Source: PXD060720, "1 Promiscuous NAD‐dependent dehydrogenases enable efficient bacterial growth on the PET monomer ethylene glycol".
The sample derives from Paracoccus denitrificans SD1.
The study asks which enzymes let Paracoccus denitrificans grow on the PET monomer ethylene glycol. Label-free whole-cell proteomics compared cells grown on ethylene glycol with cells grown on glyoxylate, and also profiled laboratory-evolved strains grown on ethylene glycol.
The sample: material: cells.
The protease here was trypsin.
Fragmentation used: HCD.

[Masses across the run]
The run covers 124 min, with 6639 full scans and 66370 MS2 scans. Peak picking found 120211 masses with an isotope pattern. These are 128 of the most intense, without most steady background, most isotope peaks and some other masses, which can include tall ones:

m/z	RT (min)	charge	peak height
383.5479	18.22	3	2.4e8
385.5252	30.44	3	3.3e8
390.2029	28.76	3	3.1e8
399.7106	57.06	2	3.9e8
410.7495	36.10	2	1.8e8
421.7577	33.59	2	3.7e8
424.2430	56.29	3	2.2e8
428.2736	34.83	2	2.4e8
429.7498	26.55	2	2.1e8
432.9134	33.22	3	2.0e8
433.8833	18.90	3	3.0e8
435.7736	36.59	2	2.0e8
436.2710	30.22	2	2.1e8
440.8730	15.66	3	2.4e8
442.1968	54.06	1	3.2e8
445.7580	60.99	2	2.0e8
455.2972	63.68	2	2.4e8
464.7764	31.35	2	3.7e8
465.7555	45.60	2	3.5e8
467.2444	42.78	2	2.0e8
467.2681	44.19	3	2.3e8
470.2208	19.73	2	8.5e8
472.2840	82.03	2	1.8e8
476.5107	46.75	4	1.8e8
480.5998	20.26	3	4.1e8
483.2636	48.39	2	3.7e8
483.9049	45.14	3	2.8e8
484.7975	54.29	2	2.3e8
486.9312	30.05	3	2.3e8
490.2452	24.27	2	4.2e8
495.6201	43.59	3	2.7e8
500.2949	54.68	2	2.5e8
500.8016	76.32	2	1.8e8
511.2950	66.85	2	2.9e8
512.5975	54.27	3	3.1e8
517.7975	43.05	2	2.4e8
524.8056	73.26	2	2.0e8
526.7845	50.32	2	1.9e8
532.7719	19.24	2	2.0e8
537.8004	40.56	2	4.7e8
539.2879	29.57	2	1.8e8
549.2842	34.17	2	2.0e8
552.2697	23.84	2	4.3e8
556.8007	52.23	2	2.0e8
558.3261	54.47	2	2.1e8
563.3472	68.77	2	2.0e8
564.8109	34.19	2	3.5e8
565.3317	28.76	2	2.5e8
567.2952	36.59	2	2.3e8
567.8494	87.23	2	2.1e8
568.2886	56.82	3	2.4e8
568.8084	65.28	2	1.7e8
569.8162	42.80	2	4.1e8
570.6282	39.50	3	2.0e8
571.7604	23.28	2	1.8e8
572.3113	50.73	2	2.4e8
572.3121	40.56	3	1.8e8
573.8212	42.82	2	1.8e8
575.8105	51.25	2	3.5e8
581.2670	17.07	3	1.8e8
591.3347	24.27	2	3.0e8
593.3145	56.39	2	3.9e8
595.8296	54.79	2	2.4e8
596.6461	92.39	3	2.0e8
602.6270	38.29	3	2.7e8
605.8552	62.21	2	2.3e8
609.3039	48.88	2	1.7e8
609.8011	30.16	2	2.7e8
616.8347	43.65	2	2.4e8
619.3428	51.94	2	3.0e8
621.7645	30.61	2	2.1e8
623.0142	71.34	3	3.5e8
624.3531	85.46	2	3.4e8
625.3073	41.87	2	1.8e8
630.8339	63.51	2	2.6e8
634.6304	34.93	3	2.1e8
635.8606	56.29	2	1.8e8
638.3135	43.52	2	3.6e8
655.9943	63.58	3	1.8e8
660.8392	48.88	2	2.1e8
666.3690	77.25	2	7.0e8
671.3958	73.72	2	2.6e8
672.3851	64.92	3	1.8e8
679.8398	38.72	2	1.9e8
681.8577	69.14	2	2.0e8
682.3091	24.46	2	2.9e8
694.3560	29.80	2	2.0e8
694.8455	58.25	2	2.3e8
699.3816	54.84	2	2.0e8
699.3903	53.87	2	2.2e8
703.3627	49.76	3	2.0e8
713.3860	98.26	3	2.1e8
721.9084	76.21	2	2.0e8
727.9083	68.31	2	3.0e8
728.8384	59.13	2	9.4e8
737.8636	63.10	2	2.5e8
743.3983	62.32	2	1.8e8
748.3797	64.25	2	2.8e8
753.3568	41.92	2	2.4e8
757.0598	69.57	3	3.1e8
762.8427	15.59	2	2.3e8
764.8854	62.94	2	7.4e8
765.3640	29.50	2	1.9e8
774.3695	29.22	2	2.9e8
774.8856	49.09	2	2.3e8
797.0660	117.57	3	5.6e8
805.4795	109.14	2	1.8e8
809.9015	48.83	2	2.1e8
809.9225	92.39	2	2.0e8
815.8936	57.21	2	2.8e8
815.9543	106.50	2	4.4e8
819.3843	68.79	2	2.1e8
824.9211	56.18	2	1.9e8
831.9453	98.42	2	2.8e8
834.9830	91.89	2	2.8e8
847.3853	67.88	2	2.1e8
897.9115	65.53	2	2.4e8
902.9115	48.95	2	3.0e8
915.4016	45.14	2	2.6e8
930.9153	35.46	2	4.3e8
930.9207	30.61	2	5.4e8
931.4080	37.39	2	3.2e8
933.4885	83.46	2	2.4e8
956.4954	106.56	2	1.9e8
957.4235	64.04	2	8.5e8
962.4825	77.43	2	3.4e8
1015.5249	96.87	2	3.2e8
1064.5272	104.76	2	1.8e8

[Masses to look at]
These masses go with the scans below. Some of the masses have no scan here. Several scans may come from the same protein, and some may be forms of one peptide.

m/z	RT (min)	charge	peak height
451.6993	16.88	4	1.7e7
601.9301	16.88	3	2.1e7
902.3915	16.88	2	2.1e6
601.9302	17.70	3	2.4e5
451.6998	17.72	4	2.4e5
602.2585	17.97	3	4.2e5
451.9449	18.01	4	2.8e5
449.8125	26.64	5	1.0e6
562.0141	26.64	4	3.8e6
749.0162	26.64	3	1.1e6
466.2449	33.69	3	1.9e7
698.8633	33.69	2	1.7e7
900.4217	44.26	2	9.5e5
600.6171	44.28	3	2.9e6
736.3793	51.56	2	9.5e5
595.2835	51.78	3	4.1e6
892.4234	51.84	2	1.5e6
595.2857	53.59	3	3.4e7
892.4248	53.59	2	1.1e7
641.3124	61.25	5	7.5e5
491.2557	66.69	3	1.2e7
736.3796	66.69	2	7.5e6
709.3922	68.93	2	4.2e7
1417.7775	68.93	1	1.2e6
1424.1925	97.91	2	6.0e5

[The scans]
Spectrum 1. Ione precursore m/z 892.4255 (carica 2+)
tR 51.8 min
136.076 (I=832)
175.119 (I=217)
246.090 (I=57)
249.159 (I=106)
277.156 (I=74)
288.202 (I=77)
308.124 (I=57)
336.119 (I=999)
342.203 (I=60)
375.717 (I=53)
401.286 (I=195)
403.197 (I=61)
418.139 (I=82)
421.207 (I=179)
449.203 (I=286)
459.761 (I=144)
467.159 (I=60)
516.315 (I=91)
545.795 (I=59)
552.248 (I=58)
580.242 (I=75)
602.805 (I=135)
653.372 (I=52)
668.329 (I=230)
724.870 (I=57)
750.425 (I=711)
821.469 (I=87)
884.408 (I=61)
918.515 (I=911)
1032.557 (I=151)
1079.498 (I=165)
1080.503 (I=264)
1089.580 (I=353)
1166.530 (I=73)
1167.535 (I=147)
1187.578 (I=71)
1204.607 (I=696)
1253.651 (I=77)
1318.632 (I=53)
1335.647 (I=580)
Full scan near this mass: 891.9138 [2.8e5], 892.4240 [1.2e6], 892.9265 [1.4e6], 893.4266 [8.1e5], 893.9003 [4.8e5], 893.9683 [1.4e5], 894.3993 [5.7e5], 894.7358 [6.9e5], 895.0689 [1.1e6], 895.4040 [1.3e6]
Candidates, best first:
* GDYIMDGNPAPHDILR: high
Fragment annotation:
| m/z | ion |
|---|---|
| 336.12 | b3 |
| 918.52 | y8 |
| 136.08 | Y immonium |
| 750.43 | y6 |
| 1204.61 | y11 |
| 1335.65 | y12 |
| 1089.58 | y10 |
| 449.20 | b4 |
| 668.33 | y12++ |
| 175.12 | y1 |
| 401.29 | y3 |
| 421.21 | a4 |
| 1032.56 | y9 |
| 459.76 | y8++ |
| 602.81 | y11++ |
| 249.16 | internal YI-CO |
| 516.32 | y4 |
| 821.47 | y7 |
| 418.14 | internal MDGN |
| 288.20 | y2 |
| 580.24 | b5 |
| 277.16 | internal YI |
| 1187.58 | y11-NH3 |
| 342.20 | internal DIL |
| 552.25 | a5 |
| 724.87 | y13++ |
| 308.12 | a3 |
| 1318.63 | y12-NH3 |
| 653.37 | y5 |

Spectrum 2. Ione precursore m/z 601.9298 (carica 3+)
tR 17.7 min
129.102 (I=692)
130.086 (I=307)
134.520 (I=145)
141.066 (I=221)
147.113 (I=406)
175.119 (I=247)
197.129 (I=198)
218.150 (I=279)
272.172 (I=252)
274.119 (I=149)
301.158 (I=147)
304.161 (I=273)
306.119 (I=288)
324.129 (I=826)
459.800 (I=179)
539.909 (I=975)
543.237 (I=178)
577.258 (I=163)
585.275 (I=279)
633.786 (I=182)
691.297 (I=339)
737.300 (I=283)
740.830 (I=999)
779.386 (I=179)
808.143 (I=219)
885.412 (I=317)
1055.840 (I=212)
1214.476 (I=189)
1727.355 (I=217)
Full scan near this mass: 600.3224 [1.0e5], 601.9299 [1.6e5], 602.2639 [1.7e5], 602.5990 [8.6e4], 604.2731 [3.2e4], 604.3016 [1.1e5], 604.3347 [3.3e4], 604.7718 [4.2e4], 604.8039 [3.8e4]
Candidates, best first:
* GEHVDRDEFEEENAK: fairly high
Fragment annotation:
| m/z | ion |
|---|---|
| 740.83 | y12++ |
| 539.91 | y13+++ |
| 324.13 | b3 |
| 129.10 | y1-H2O |
| 147.11 | y1 |
| 691.30 | y11++ |
| 130.09 | y1-NH3 |
| 306.12 | b3-H2O |
| 218.15 | y2 |
| 633.79 | y10++ |
| 543.24 | b9++ |

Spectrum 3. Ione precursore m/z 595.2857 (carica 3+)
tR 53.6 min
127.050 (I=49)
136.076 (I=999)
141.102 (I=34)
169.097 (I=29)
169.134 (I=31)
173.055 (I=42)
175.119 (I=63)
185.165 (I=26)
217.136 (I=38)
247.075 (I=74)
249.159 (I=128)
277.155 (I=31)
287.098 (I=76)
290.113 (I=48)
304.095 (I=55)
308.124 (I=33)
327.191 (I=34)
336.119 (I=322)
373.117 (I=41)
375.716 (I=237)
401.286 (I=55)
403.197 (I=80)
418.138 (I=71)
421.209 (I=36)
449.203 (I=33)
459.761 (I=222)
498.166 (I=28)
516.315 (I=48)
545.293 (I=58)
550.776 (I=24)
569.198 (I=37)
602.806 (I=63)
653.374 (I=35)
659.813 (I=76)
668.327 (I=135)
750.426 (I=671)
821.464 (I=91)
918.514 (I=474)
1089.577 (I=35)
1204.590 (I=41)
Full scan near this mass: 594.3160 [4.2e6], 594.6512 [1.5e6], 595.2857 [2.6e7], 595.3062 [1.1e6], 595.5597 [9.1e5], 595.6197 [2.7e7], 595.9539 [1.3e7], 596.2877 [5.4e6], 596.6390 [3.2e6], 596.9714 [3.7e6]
The same neutral mass as scan 1, at another charge, but 2 min later. Shared peaks include that scan's y5, y6, y7, y8, y8++, y10, y11++ and y12++.
Candidates, best first:
* GDYIMDGNPAPHDILR: high
Fragment annotation:
| m/z | ion |
|---|---|
| 136.08 | Y immonium |
| 750.43 | y6 |
| 918.51 | y8 |
| 336.12 | b3 |
| 375.72 | y6++ |
| 459.76 | y8++ |
| 668.33 | y12++ |
| 249.16 | internal YI-CO |
| 821.46 | y7 |
| 659.81 | y12-NH3++ |
| 287.10 | internal DGN |
| 247.08 | internal MD |
| 418.14 | internal MDGN |
| 175.12 | y1 |
| 602.81 | y11++ |
| 545.29 | y10++ |
| 401.29 | y3 |
| 304.10 | internal MDG |
| 516.32 | y4 |
| 173.06 | b2 |
| 421.21 | a4 |
| 1089.58 | y10 |
| 653.37 | y5 |
| 141.10 | internal PA-CO |
| 327.19 | y5++ |
| 449.20 | b4 |
| 308.12 | a3 |
| 277.16 | internal YI |
| 169.10 | internal PA |

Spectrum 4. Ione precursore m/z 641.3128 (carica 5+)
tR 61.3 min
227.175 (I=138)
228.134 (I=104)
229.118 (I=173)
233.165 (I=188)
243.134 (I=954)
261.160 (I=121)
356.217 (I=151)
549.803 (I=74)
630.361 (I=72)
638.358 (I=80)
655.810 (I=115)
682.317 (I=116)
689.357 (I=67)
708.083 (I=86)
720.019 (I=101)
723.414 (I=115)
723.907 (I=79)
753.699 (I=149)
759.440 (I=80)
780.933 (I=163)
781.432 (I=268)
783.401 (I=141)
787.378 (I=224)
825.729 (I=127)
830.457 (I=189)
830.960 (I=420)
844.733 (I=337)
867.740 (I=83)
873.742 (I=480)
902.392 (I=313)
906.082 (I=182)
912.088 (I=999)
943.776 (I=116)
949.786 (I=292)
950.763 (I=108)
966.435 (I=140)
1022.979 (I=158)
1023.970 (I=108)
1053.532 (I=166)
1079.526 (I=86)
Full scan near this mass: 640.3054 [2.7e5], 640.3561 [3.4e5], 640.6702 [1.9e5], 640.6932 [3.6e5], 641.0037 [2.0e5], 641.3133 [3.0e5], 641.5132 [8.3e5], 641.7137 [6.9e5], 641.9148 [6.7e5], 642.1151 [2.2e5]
Candidates, best first:
* IEILDSGDTTLLKGEHVDRDEFEEENAK: fairly high
Fragment annotation:
| m/z | ion |
|---|---|
| 912.09 | y24+++ |
| 243.13 | b2 |
| 873.74 | y23+++ |
| 844.73 | y22+++ |
| 902.39 | y15++ |
| 949.79 | y25+++ |
| 787.38 | y20+++ |
| 229.12 | internal LD |
| 1022.98 | y17++ |
| 356.22 | b3 |
| 753.70 | y19+++ |
| 966.44 | y16++ |
| 227.18 | internal IL |
| 825.73 | y21+++ |
| 682.32 | y17+++ |
| 720.02 | y18+++ |
| 1079.53 | y18++ |

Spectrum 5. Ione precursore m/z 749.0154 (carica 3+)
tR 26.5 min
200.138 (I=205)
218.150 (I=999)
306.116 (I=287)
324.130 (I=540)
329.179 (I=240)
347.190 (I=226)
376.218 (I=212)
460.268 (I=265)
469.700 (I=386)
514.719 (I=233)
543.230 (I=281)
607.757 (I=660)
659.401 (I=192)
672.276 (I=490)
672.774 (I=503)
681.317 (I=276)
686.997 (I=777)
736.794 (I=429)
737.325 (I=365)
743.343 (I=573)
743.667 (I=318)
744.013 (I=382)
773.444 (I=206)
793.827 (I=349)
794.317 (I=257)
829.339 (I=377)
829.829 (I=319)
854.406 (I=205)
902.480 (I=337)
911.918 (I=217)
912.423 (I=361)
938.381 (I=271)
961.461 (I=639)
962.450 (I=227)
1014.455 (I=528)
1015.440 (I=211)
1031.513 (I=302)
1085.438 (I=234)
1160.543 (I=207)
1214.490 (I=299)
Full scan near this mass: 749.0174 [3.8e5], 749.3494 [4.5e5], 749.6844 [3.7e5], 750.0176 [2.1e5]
Relative to scan 2, the neutral mass is about 441.26 Da heavier. Shared peaks include scan 2's b3, b9++ and y2. Shifted by that mass, divided by the ion's charge: that scan's y10++ to 854.41 (y14++ here), y11++ to 911.92 (y15++ here), y12++ to 961.46 (y16++ here).
Candidates, best first:
* GEHVDRDEFEEENAKIEAK: high
Fragment annotation:
| m/z | ion |
|---|---|
| 218.15 | y2 |
| 607.76 | b10++ |
| 961.46 | y16++ |
| 743.34 | precursor-NH3+++ |
| 324.13 | b3 |
| 1014.46 | b17++ |
| 672.77 | b11++ iso1 |
| 672.28 | b11++ |
| 736.79 | b12++ |
| 469.70 | b8++ |
| 829.34 | b14++ |
| 912.42 | y15++ iso1 |
| 793.83 | b13++ |
| 902.48 | y8 |
| 1031.51 | y9 |
| 1214.49 | b10 |
| 306.12 | b3-H2O |
| 543.23 | b9++ |
| 938.38 | b8 |
| 460.27 | y4 |
| 329.18 | y3-H2O |
| 1085.44 | b9 |
| 347.19 | y3 |
| 911.92 | y15++ |
| 773.44 | y7 |
| 200.14 | y2-H2O |
| 854.41 | y14++ |
| 659.40 | y6 |

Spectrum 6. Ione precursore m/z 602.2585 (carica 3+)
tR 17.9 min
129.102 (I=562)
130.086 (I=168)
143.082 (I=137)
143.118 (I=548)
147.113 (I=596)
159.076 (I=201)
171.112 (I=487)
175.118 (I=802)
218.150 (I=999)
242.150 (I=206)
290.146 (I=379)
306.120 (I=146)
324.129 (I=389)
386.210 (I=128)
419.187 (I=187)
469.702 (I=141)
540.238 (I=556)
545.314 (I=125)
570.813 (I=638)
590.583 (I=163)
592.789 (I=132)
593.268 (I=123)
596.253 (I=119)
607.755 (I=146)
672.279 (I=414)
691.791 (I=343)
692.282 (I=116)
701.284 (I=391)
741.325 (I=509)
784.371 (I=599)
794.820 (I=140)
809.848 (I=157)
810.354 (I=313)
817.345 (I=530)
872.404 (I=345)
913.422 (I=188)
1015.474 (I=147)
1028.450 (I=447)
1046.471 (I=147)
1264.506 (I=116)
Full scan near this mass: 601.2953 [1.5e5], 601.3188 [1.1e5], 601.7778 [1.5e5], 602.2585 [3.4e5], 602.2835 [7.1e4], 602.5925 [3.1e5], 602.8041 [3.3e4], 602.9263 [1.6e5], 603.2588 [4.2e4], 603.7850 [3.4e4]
Relative to scan 2, this peptide measures about 0.99 Da heavier. The peaks in common include that scan's b3, y1 and y2. Shifted by that mass, divided by the ion's charge: scan 2's y11++ to 691.79, y12++ to 741.33, y13+++ to 540.24.
Candidates, best first:
* GEHVDRDEFEEEN[Deamidated]AK: high
Fragment annotation:
| m/z | ion |
|---|---|
| 218.15 | y2 |
| 147.11 | y1 |
| 129.10 | y1-H2O |
| 540.24 | y13+++ |
| 741.33 | y12++ |
| 672.28 | b11++ |
| 324.13 | b3 |
| 691.79 | y11++ |
| 159.08 | a2 |
| 130.09 | y1-NH3 |
| 809.85 | y13++ |
| 306.12 | b3-H2O |
| 607.76 | b10++ |
| 469.70 | b8++ |
| 596.25 | precursor-H2O+++ |

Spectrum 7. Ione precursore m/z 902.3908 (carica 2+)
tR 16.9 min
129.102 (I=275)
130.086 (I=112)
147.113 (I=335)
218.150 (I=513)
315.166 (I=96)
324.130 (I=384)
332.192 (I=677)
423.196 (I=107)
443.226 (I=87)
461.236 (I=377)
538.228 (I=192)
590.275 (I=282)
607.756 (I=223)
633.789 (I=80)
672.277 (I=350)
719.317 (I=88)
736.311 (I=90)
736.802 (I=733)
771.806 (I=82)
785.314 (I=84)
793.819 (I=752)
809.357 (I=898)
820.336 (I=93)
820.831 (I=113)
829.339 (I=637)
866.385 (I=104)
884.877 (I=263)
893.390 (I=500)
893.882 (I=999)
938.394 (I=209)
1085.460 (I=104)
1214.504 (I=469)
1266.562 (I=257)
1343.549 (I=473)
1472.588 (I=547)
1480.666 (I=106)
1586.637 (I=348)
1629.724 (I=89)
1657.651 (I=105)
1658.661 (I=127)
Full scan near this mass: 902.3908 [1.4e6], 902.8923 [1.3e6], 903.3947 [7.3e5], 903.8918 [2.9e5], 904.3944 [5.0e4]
Same neutral mass as scan 2, at another charge. Shared peaks include that scan's b3, y1, y2 and y10++.
Candidates, best first:
* GEHVDRDEFEEENAK: high
Fragment annotation:
| m/z | ion |
|---|---|
| 893.88 | precursor-NH3++ |
| 809.36 | b7 |
| 793.82 | b13++ |
| 736.80 | b12++ |
| 332.19 | y3 |
| 829.34 | b14++ |
| 1472.59 | b12 |
| 218.15 | y2 |
| 893.39 | precursor-H2O++ |
| 1343.55 | b11 |
| 1214.50 | b10 |
| 324.13 | b3 |
| 461.24 | y4 |
| 672.28 | b11++ |
| 1586.64 | b13 |
| 147.11 | y1 |
| 590.28 | y5 |
| 129.10 | y1-H2O |
| 1266.56 | y10 |
| 607.76 | b10++ |
| 938.39 | b8 |
| 538.23 | b5 |
| 1658.66 | b14 iso1 |
| 820.83 | b14-NH3++ |
| 130.09 | y1-NH3 |
| 423.20 | b4 |
| 1480.67 | y12 |
| 1657.65 | b14 |
| 1085.46 | b9 |
| 866.39 | y7 |
| 315.17 | y3-NH3 |
| 820.34 | b14-H2O++ |
| 719.32 | y6 |
| 443.23 | y4-H2O |
| 785.31 | b13-NH3++ |
| 633.79 | y10++ |

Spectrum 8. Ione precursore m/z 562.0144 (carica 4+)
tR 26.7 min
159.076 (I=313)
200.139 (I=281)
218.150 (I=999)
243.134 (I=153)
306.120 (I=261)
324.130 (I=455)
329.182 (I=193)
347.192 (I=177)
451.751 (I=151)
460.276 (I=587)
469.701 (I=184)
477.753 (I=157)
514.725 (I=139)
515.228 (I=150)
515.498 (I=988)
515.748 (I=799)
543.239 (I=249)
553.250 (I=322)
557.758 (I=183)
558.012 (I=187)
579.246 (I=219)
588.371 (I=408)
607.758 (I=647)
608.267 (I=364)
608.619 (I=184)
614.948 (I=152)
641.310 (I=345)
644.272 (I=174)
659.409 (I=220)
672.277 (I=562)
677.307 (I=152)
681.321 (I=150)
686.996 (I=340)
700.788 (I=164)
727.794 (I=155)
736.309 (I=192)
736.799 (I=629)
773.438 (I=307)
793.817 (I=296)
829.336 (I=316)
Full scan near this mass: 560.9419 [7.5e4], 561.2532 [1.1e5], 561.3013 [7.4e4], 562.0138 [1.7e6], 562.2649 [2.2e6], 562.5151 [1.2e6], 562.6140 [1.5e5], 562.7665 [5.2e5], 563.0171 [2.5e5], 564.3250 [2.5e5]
Same neutral mass as scan 5, at another charge and at about the same time. Shared peaks include scan 5's b11++, b12++, b13++, b14++, y2, y3, y4 and y6.
Candidates, best first:
* GEHVDRDEFEEENAKIEAK: high
Fragment annotation:
| m/z | ion |
|---|---|
| 218.15 | y2 |
| 515.50 | y17++++ |
| 515.75 | y17++++ iso1 |
| 607.76 | b10++ |
| 736.80 | b12++ |
| 460.28 | y4 |
| 672.28 | b11++ |
| 324.13 | b3 |
| 588.37 | y5 |
| 641.31 | y16+++ |
| 687.00 | y17+++ |
| 829.34 | b14++ |
| 159.08 | a2 |
| 793.82 | b13++ |
| 200.14 | y2-H2O |
| 306.12 | b3-H2O |
| 543.24 | b9++ |
| 659.41 | y6 |
| 329.18 | y3-H2O |
| 558.01 | precursor-NH3++++ iso1 |
| 469.70 | b8++ |
| 557.76 | precursor-NH3++++ |
| 347.19 | y3 |
| 727.79 | b12-H2O++ |
| 243.13 | internal IE |
| 451.75 | y8++ |

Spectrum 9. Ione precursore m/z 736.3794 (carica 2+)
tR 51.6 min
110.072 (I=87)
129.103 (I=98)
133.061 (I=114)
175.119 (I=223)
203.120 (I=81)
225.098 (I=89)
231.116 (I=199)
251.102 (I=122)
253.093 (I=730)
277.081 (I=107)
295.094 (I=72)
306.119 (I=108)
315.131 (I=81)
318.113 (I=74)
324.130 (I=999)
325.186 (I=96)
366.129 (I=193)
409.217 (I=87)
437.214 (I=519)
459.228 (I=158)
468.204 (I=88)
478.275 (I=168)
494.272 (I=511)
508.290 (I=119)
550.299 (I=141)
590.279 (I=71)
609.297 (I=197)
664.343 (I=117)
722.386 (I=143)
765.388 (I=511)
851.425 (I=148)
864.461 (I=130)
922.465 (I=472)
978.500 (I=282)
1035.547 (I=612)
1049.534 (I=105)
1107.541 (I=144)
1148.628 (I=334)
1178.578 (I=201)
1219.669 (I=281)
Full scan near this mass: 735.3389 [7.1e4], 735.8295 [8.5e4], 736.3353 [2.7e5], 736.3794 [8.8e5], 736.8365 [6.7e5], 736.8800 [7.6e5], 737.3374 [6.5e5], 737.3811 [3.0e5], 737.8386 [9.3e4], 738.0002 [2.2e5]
Candidates, best first:
* DHAIIAEIDGYVR: high
Fragment annotation:
| m/z | ion |
|---|---|
| 324.13 | b3 |
| 253.09 | b2 |
| 1035.55 | y9 |
| 437.21 | b4 |
| 494.27 | y4 |
| 922.47 | y8 |
| 1148.63 | y10 |
| 1219.67 | y11 |
| 175.12 | y1 |
| 609.30 | y5 |
| 851.43 | y7 |
| 722.39 | y6 |
| 550.30 | b5 |
| 306.12 | b3-H2O |
| 225.10 | a2 |
| 110.07 | H immonium |
| 409.22 | a4 |

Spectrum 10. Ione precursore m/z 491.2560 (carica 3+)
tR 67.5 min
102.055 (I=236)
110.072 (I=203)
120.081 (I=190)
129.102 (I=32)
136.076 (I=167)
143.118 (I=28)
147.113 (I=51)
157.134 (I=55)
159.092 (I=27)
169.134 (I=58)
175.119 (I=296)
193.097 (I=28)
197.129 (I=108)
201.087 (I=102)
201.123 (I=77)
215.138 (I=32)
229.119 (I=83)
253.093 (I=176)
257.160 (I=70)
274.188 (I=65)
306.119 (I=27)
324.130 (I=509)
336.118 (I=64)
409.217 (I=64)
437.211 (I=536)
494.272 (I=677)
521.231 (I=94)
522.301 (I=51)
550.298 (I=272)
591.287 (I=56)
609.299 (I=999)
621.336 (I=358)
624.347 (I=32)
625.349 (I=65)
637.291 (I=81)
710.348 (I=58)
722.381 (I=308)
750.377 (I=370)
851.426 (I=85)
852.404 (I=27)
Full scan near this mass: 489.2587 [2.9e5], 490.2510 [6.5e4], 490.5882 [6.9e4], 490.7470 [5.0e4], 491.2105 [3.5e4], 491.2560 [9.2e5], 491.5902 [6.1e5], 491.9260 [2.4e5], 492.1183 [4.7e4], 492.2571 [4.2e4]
The same neutral mass as scan 9, at another charge, but 16 min later. Recurring here: that scan's b3, b4, b5, y1, y4, y5, y6 and y7.
Candidates, best first:
* DHAIIAEIDGYVR: high
Fragment annotation:
| m/z | ion |
|---|---|
| 609.30 | y5 |
| 494.27 | y4 |
| 437.21 | b4 |
| 324.13 | b3 |
| 750.38 | b7 |
| 621.34 | b6 |
| 722.38 | y6 |
| 175.12 | y1 |
| 550.30 | b5 |
| 102.06 | E immonium |
| 110.07 | H immonium |
| 253.09 | b2 |
| 136.08 | Y immonium |
| 201.09 | internal AE |
| 851.43 | y7 |
| 229.12 | internal ID |
| 201.12 | internal ID-CO |
| 257.16 | y2-NH3 |
| 274.19 | y2 |
| 409.22 | a4 |
| 336.12 | internal DGY |
| 591.29 | y5-H2O |
| 522.30 | a5 |
| 306.12 | b3-H2O |

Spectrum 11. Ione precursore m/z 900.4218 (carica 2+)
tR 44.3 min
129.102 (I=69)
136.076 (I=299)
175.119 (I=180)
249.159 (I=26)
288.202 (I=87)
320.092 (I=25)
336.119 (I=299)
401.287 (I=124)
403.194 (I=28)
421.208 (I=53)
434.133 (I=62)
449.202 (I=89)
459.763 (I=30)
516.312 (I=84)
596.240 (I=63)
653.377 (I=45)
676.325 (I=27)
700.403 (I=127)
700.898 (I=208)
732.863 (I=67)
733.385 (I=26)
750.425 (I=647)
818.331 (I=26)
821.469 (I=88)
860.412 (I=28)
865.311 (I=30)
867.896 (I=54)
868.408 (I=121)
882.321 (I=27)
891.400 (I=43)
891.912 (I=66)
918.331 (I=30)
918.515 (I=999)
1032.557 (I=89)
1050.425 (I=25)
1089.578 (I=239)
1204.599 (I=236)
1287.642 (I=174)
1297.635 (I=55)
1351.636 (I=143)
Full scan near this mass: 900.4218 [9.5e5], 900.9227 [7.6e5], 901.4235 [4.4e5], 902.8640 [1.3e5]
Compared with scan 1, this peptide measures about 15.99 Da heavier. Shared peaks include scan 1's y5, y6, y7, y8, y8++, y9, y10 and y11. Moved by the same mass, divided by the ion's charge: that scan's b5 to 596.24, y12 to 1351.64, y12++ to 676.33, y13++ to 732.86.
Candidates, best first:
* GDYIM[Oxidation]DGNPAPHDILR: high
Fragment annotation:
| m/z | ion |
|---|---|
| 918.52 | y8 |
| 750.43 | y6 |
| 136.08 | Y immonium |
| 336.12 | b3 |
| 1089.58 | y10 |
| 1204.60 | y11 |
| 175.12 | y1 |
| 1287.64 | y12-CH4SO |
| 1351.64 | y12 |
| 401.29 | y3 |
| 1032.56 | y9 |
| 449.20 | b4 |
| 821.47 | y7 |
| 288.20 | y2 |
| 516.31 | y4 |
| 732.86 | y13++ |
| 891.91 | precursor-NH3++ |
| 596.24 | b5 |
| 434.13 | internal M[Oxidation]DGN |
| 421.21 | a4 |
| 653.38 | y5 |
| 459.76 | y8++ |
| 865.31 | b8-NH3 |
| 882.32 | b8 |
| 676.33 | y12++ |
| 818.33 | b8-CH4SO |
| 320.09 | internal M[Oxidation]DG |
| 1050.43 | b10 |

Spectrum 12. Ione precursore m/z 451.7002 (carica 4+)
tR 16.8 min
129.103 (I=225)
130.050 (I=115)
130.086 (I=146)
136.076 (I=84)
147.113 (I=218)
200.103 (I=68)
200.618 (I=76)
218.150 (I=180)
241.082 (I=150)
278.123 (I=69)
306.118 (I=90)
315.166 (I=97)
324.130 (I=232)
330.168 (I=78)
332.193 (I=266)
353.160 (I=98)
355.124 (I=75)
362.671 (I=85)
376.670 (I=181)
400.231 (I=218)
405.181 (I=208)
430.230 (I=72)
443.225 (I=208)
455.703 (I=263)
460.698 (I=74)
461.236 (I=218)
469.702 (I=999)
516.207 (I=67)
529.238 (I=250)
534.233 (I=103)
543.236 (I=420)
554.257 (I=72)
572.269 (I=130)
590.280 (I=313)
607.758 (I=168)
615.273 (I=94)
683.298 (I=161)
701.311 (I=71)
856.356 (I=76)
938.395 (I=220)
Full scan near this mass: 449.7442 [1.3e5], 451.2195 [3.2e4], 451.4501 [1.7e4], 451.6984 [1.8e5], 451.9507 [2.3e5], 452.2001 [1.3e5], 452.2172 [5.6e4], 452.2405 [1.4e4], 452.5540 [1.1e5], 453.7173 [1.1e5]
Same neutral mass as scan 2, in a different charge state. Shared peaks include scan 2's b3, b9++, y1 and y2.
Candidates, best first:
* GEHVDRDEFEEENAK: high
Fragment annotation:
| m/z | ion |
|---|---|
| 469.70 | b8++ |
| 543.24 | b9++ |
| 590.28 | y5 |
| 332.19 | y3 |
| 324.13 | b3 |
| 129.10 | y1-H2O |
| 938.40 | b8 |
| 147.11 | y1 |
| 461.24 | y4 |
| 443.23 | y4-H2O |
| 405.18 | b7++ |
| 218.15 | y2 |
| 607.76 | b10++ |
| 130.09 | y1-NH3 |
| 572.27 | y5-H2O |
| 534.23 | b9-H2O++ |
| 315.17 | y3-NH3 |
| 306.12 | b3-H2O |
| 460.70 | b8-H2O++ |
| 701.31 | y6-H2O |
| 516.21 | internal DRDE |

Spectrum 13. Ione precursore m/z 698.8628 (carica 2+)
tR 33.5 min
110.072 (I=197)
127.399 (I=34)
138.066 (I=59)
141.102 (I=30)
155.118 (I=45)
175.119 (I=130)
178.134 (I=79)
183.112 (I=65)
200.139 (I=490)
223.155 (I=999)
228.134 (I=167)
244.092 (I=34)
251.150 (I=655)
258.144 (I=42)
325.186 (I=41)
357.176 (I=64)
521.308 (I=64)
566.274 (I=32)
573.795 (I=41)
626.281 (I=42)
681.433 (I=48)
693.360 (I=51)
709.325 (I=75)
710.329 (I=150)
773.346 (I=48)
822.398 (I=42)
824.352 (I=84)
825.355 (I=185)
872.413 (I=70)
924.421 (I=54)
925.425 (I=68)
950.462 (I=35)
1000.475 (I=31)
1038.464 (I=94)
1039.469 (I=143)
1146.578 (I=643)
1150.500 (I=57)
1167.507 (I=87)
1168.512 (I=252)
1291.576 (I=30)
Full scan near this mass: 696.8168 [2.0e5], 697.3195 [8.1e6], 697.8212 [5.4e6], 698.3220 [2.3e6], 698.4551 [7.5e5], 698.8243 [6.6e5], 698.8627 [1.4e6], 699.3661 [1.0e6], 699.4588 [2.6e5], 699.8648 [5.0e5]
Candidates, best first:
* HIPVQEGDFVQK: fairly high
Fragment annotation:
| m/z | ion |
|---|---|
| 223.16 | a2 |
| 251.15 | b2 |
| 1146.58 | y10 |
| 200.14 | internal VQ-CO |
| 110.07 | H immonium |
| 228.13 | internal VQ |
| 521.31 | y4 |
| 357.18 | internal VQE |
| 693.36 | y6 |
| 626.28 | internal PVQEGD |
| 258.14 | y2-NH3 |
| 822.40 | y7 |
| 325.19 | internal PVQ |
| 573.80 | y10++ |
| 950.46 | y8 |

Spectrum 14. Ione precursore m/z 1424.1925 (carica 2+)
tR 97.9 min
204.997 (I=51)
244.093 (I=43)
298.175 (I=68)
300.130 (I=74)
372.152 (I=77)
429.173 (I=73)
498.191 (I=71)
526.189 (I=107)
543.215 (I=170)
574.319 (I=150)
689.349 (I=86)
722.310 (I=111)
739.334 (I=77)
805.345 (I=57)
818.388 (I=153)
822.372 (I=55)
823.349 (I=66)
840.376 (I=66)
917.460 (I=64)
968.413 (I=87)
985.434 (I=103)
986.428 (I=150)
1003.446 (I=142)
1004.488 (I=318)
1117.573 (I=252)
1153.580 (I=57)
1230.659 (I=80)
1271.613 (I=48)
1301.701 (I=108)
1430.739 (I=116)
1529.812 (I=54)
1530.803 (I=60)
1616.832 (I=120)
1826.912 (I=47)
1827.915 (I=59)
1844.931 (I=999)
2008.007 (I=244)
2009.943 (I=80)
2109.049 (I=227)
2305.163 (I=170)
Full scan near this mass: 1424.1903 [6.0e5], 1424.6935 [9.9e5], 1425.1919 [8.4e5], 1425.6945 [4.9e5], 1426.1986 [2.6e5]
Candidates, best first:
* NEQGNPVTYPMSVEAILSVEDGQEIK: high
Fragment annotation:
| m/z | ion |
|---|---|
| 1844.93 | y17 |
| 1004.49 | y9 |
| 1117.57 | y10 |
| 2008.01 | y18 |
| 2109.05 | y19 |
| 543.22 | b5 |
| 2305.16 | y21 |
| 818.39 | y7 |
| 986.43 | b9-NH3 |
| 574.32 | y5 |
| 1003.45 | b9 |
| 1616.83 | y15 |
| 1430.74 | y13 |
| 722.31 | b7-NH3 |
| 1301.70 | y12 |
| 526.19 | b5-NH3 |
| 985.43 | b9-H2O |
| 689.35 | y6 |
| 1230.66 | y11 |
| 372.15 | b3 |
| 739.33 | b7 |
| 300.13 | internal QGN |
| 429.17 | b4 |
| 298.18 | internal PVT |
| 840.38 | b8 |
| 917.46 | y8 |
| 1530.80 | y14 iso1 |
| 1827.92 | y17-NH3 |
| 822.37 | b8-H2O |
| 1529.81 | y14 |
| 1826.91 | y17-H2O |
| 244.09 | b2 |

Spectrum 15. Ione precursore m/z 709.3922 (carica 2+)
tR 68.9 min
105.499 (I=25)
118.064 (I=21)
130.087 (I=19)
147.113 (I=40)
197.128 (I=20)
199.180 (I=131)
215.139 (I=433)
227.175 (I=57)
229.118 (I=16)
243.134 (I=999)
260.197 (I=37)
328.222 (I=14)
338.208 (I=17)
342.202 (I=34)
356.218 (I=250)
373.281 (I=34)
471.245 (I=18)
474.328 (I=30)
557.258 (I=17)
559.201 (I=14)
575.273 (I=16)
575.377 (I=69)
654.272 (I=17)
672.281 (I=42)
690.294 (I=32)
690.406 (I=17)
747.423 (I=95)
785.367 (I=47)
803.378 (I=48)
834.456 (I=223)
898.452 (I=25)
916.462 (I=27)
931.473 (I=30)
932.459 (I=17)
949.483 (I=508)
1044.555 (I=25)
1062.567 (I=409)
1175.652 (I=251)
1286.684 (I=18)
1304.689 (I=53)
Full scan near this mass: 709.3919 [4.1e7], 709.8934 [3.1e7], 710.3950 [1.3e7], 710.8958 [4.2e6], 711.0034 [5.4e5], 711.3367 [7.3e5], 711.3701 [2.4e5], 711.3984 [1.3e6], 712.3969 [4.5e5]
Candidates, best first:
* IEILDSGDTTLLK: high
Fragment annotation:
| m/z | ion |
|---|---|
| 243.13 | b2 |
| 949.48 | y9 |
| 215.14 | a2 |
| 1062.57 | y10 |
| 1175.65 | y11 |
| 356.22 | b3 |
| 834.46 | y8 |
| 199.18 | internal IL-CO |
| 747.42 | y7 |
| 575.38 | y5 |
| 227.18 | internal IL |
| 1304.69 | y12 |
| 147.11 | y1 |
| 260.20 | y2 |
| 342.20 | internal ILD |
| 373.28 | y3 |
| 931.47 | y9-H2O |
| 474.33 | y4 |
| 1044.56 | y10-H2O |
| 130.09 | y1-NH3 |
| 471.25 | internal EILD |
| 1286.68 | y12-H2O |
| 690.41 | y6 |
| 338.21 | b3-H2O |
| 932.46 | y9-NH3 |
| 229.12 | internal LD |
| 328.22 | a3 |

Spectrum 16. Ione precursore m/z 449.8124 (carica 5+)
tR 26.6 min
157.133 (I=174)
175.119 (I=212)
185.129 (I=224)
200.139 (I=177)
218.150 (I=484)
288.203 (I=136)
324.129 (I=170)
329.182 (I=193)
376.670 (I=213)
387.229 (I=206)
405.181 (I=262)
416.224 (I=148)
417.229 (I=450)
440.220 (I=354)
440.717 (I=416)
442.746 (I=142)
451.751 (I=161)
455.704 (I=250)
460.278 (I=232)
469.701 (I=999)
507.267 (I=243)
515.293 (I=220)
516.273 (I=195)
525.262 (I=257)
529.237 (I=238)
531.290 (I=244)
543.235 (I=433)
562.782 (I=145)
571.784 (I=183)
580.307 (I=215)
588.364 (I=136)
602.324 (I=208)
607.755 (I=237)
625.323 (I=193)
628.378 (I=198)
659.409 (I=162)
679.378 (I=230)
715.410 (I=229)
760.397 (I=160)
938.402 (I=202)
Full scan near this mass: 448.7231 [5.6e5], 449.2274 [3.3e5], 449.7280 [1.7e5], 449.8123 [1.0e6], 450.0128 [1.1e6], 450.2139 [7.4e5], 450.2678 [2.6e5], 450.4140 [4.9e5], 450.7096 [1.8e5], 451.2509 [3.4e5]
Same neutral mass as scan 5, at another charge and at about the same time. The peaks in common include that scan's b3, b8, b8++, b9++, b10++, y2, y4 and y6.
Candidates, best first:
* GEHVDRDEFEEENAKIEAK: high
Fragment annotation:
| m/z | ion |
|---|---|
| 469.70 | b8++ |
| 218.15 | y2 |
| 543.24 | b9++ |
| 405.18 | b7++ |
| 507.27 | y9-H2O++ |
| 607.76 | b10++ |
| 460.28 | y4 |
| 387.23 | y7++ |
| 938.40 | b8 |
| 516.27 | y9++ |
| 329.18 | y3-H2O |
| 571.78 | y10-H2O++ |
| 200.14 | y2-H2O |
| 324.13 | b3 |
| 659.41 | y6 |
| 451.75 | y8++ |
| 442.75 | y8-H2O++ |
| 588.36 | y5 |

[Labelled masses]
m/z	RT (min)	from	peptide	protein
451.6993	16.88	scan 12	GEHVDRDEFEEENAK	rpoC
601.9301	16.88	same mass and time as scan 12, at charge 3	GEHVDRDEFEEENAK	rpoC
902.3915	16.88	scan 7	GEHVDRDEFEEENAK	rpoC
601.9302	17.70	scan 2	GEHVDRDEFEEENAK	rpoC
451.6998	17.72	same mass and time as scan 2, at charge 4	GEHVDRDEFEEENAK	rpoC
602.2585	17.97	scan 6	GEHVDRDEFEEEN[Deamidated]AK	rpoC
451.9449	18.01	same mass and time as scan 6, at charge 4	GEHVDRDEFEEEN[Deamidated]AK	rpoC
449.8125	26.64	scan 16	GEHVDRDEFEEENAKIEAK	rpoC
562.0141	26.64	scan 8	GEHVDRDEFEEENAKIEAK	rpoC
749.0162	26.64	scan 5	GEHVDRDEFEEENAKIEAK	rpoC
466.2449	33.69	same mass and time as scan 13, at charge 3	HIPVQEGDFVQK	rpoC
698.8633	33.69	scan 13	HIPVQEGDFVQK	rpoC
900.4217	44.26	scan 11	GDYIM[Oxidation]DGNPAPHDILR	rpoC
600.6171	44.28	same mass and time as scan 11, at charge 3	GDYIM[Oxidation]DGNPAPHDILR	rpoC
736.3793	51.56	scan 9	DHAIIAEIDGYVR	rpoC
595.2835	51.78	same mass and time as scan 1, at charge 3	GDYIMDGNPAPHDILR	rpoC
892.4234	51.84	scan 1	GDYIMDGNPAPHDILR	rpoC
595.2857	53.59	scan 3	GDYIMDGNPAPHDILR	rpoC
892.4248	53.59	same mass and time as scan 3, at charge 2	GDYIMDGNPAPHDILR	rpoC
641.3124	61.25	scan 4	IEILDSGDTTLLKGEHVDRDEFEEENAK	rpoC
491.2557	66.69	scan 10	DHAIIAEIDGYVR	rpoC
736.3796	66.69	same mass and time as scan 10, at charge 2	DHAIIAEIDGYVR	rpoC
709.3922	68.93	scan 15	IEILDSGDTTLLK	rpoC
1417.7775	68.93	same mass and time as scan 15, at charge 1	IEILDSGDTTLLK	rpoC
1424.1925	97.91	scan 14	NEQGNPVTYPMSVEAILSVEDGQEIK	rpoC

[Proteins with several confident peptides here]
- Scans 1, 2, 3, 4, 5, 6, 7, 8, 9, 10, 11, 12, 13, 14, 15 and 16: 8 peptides of DNA-directed RNA polymerase subunit beta' (rpoC, A1B017). These scans cover residues 1085-1110, 1146-1158, 1190-1217 and 1259-1290 of its 1402 residues.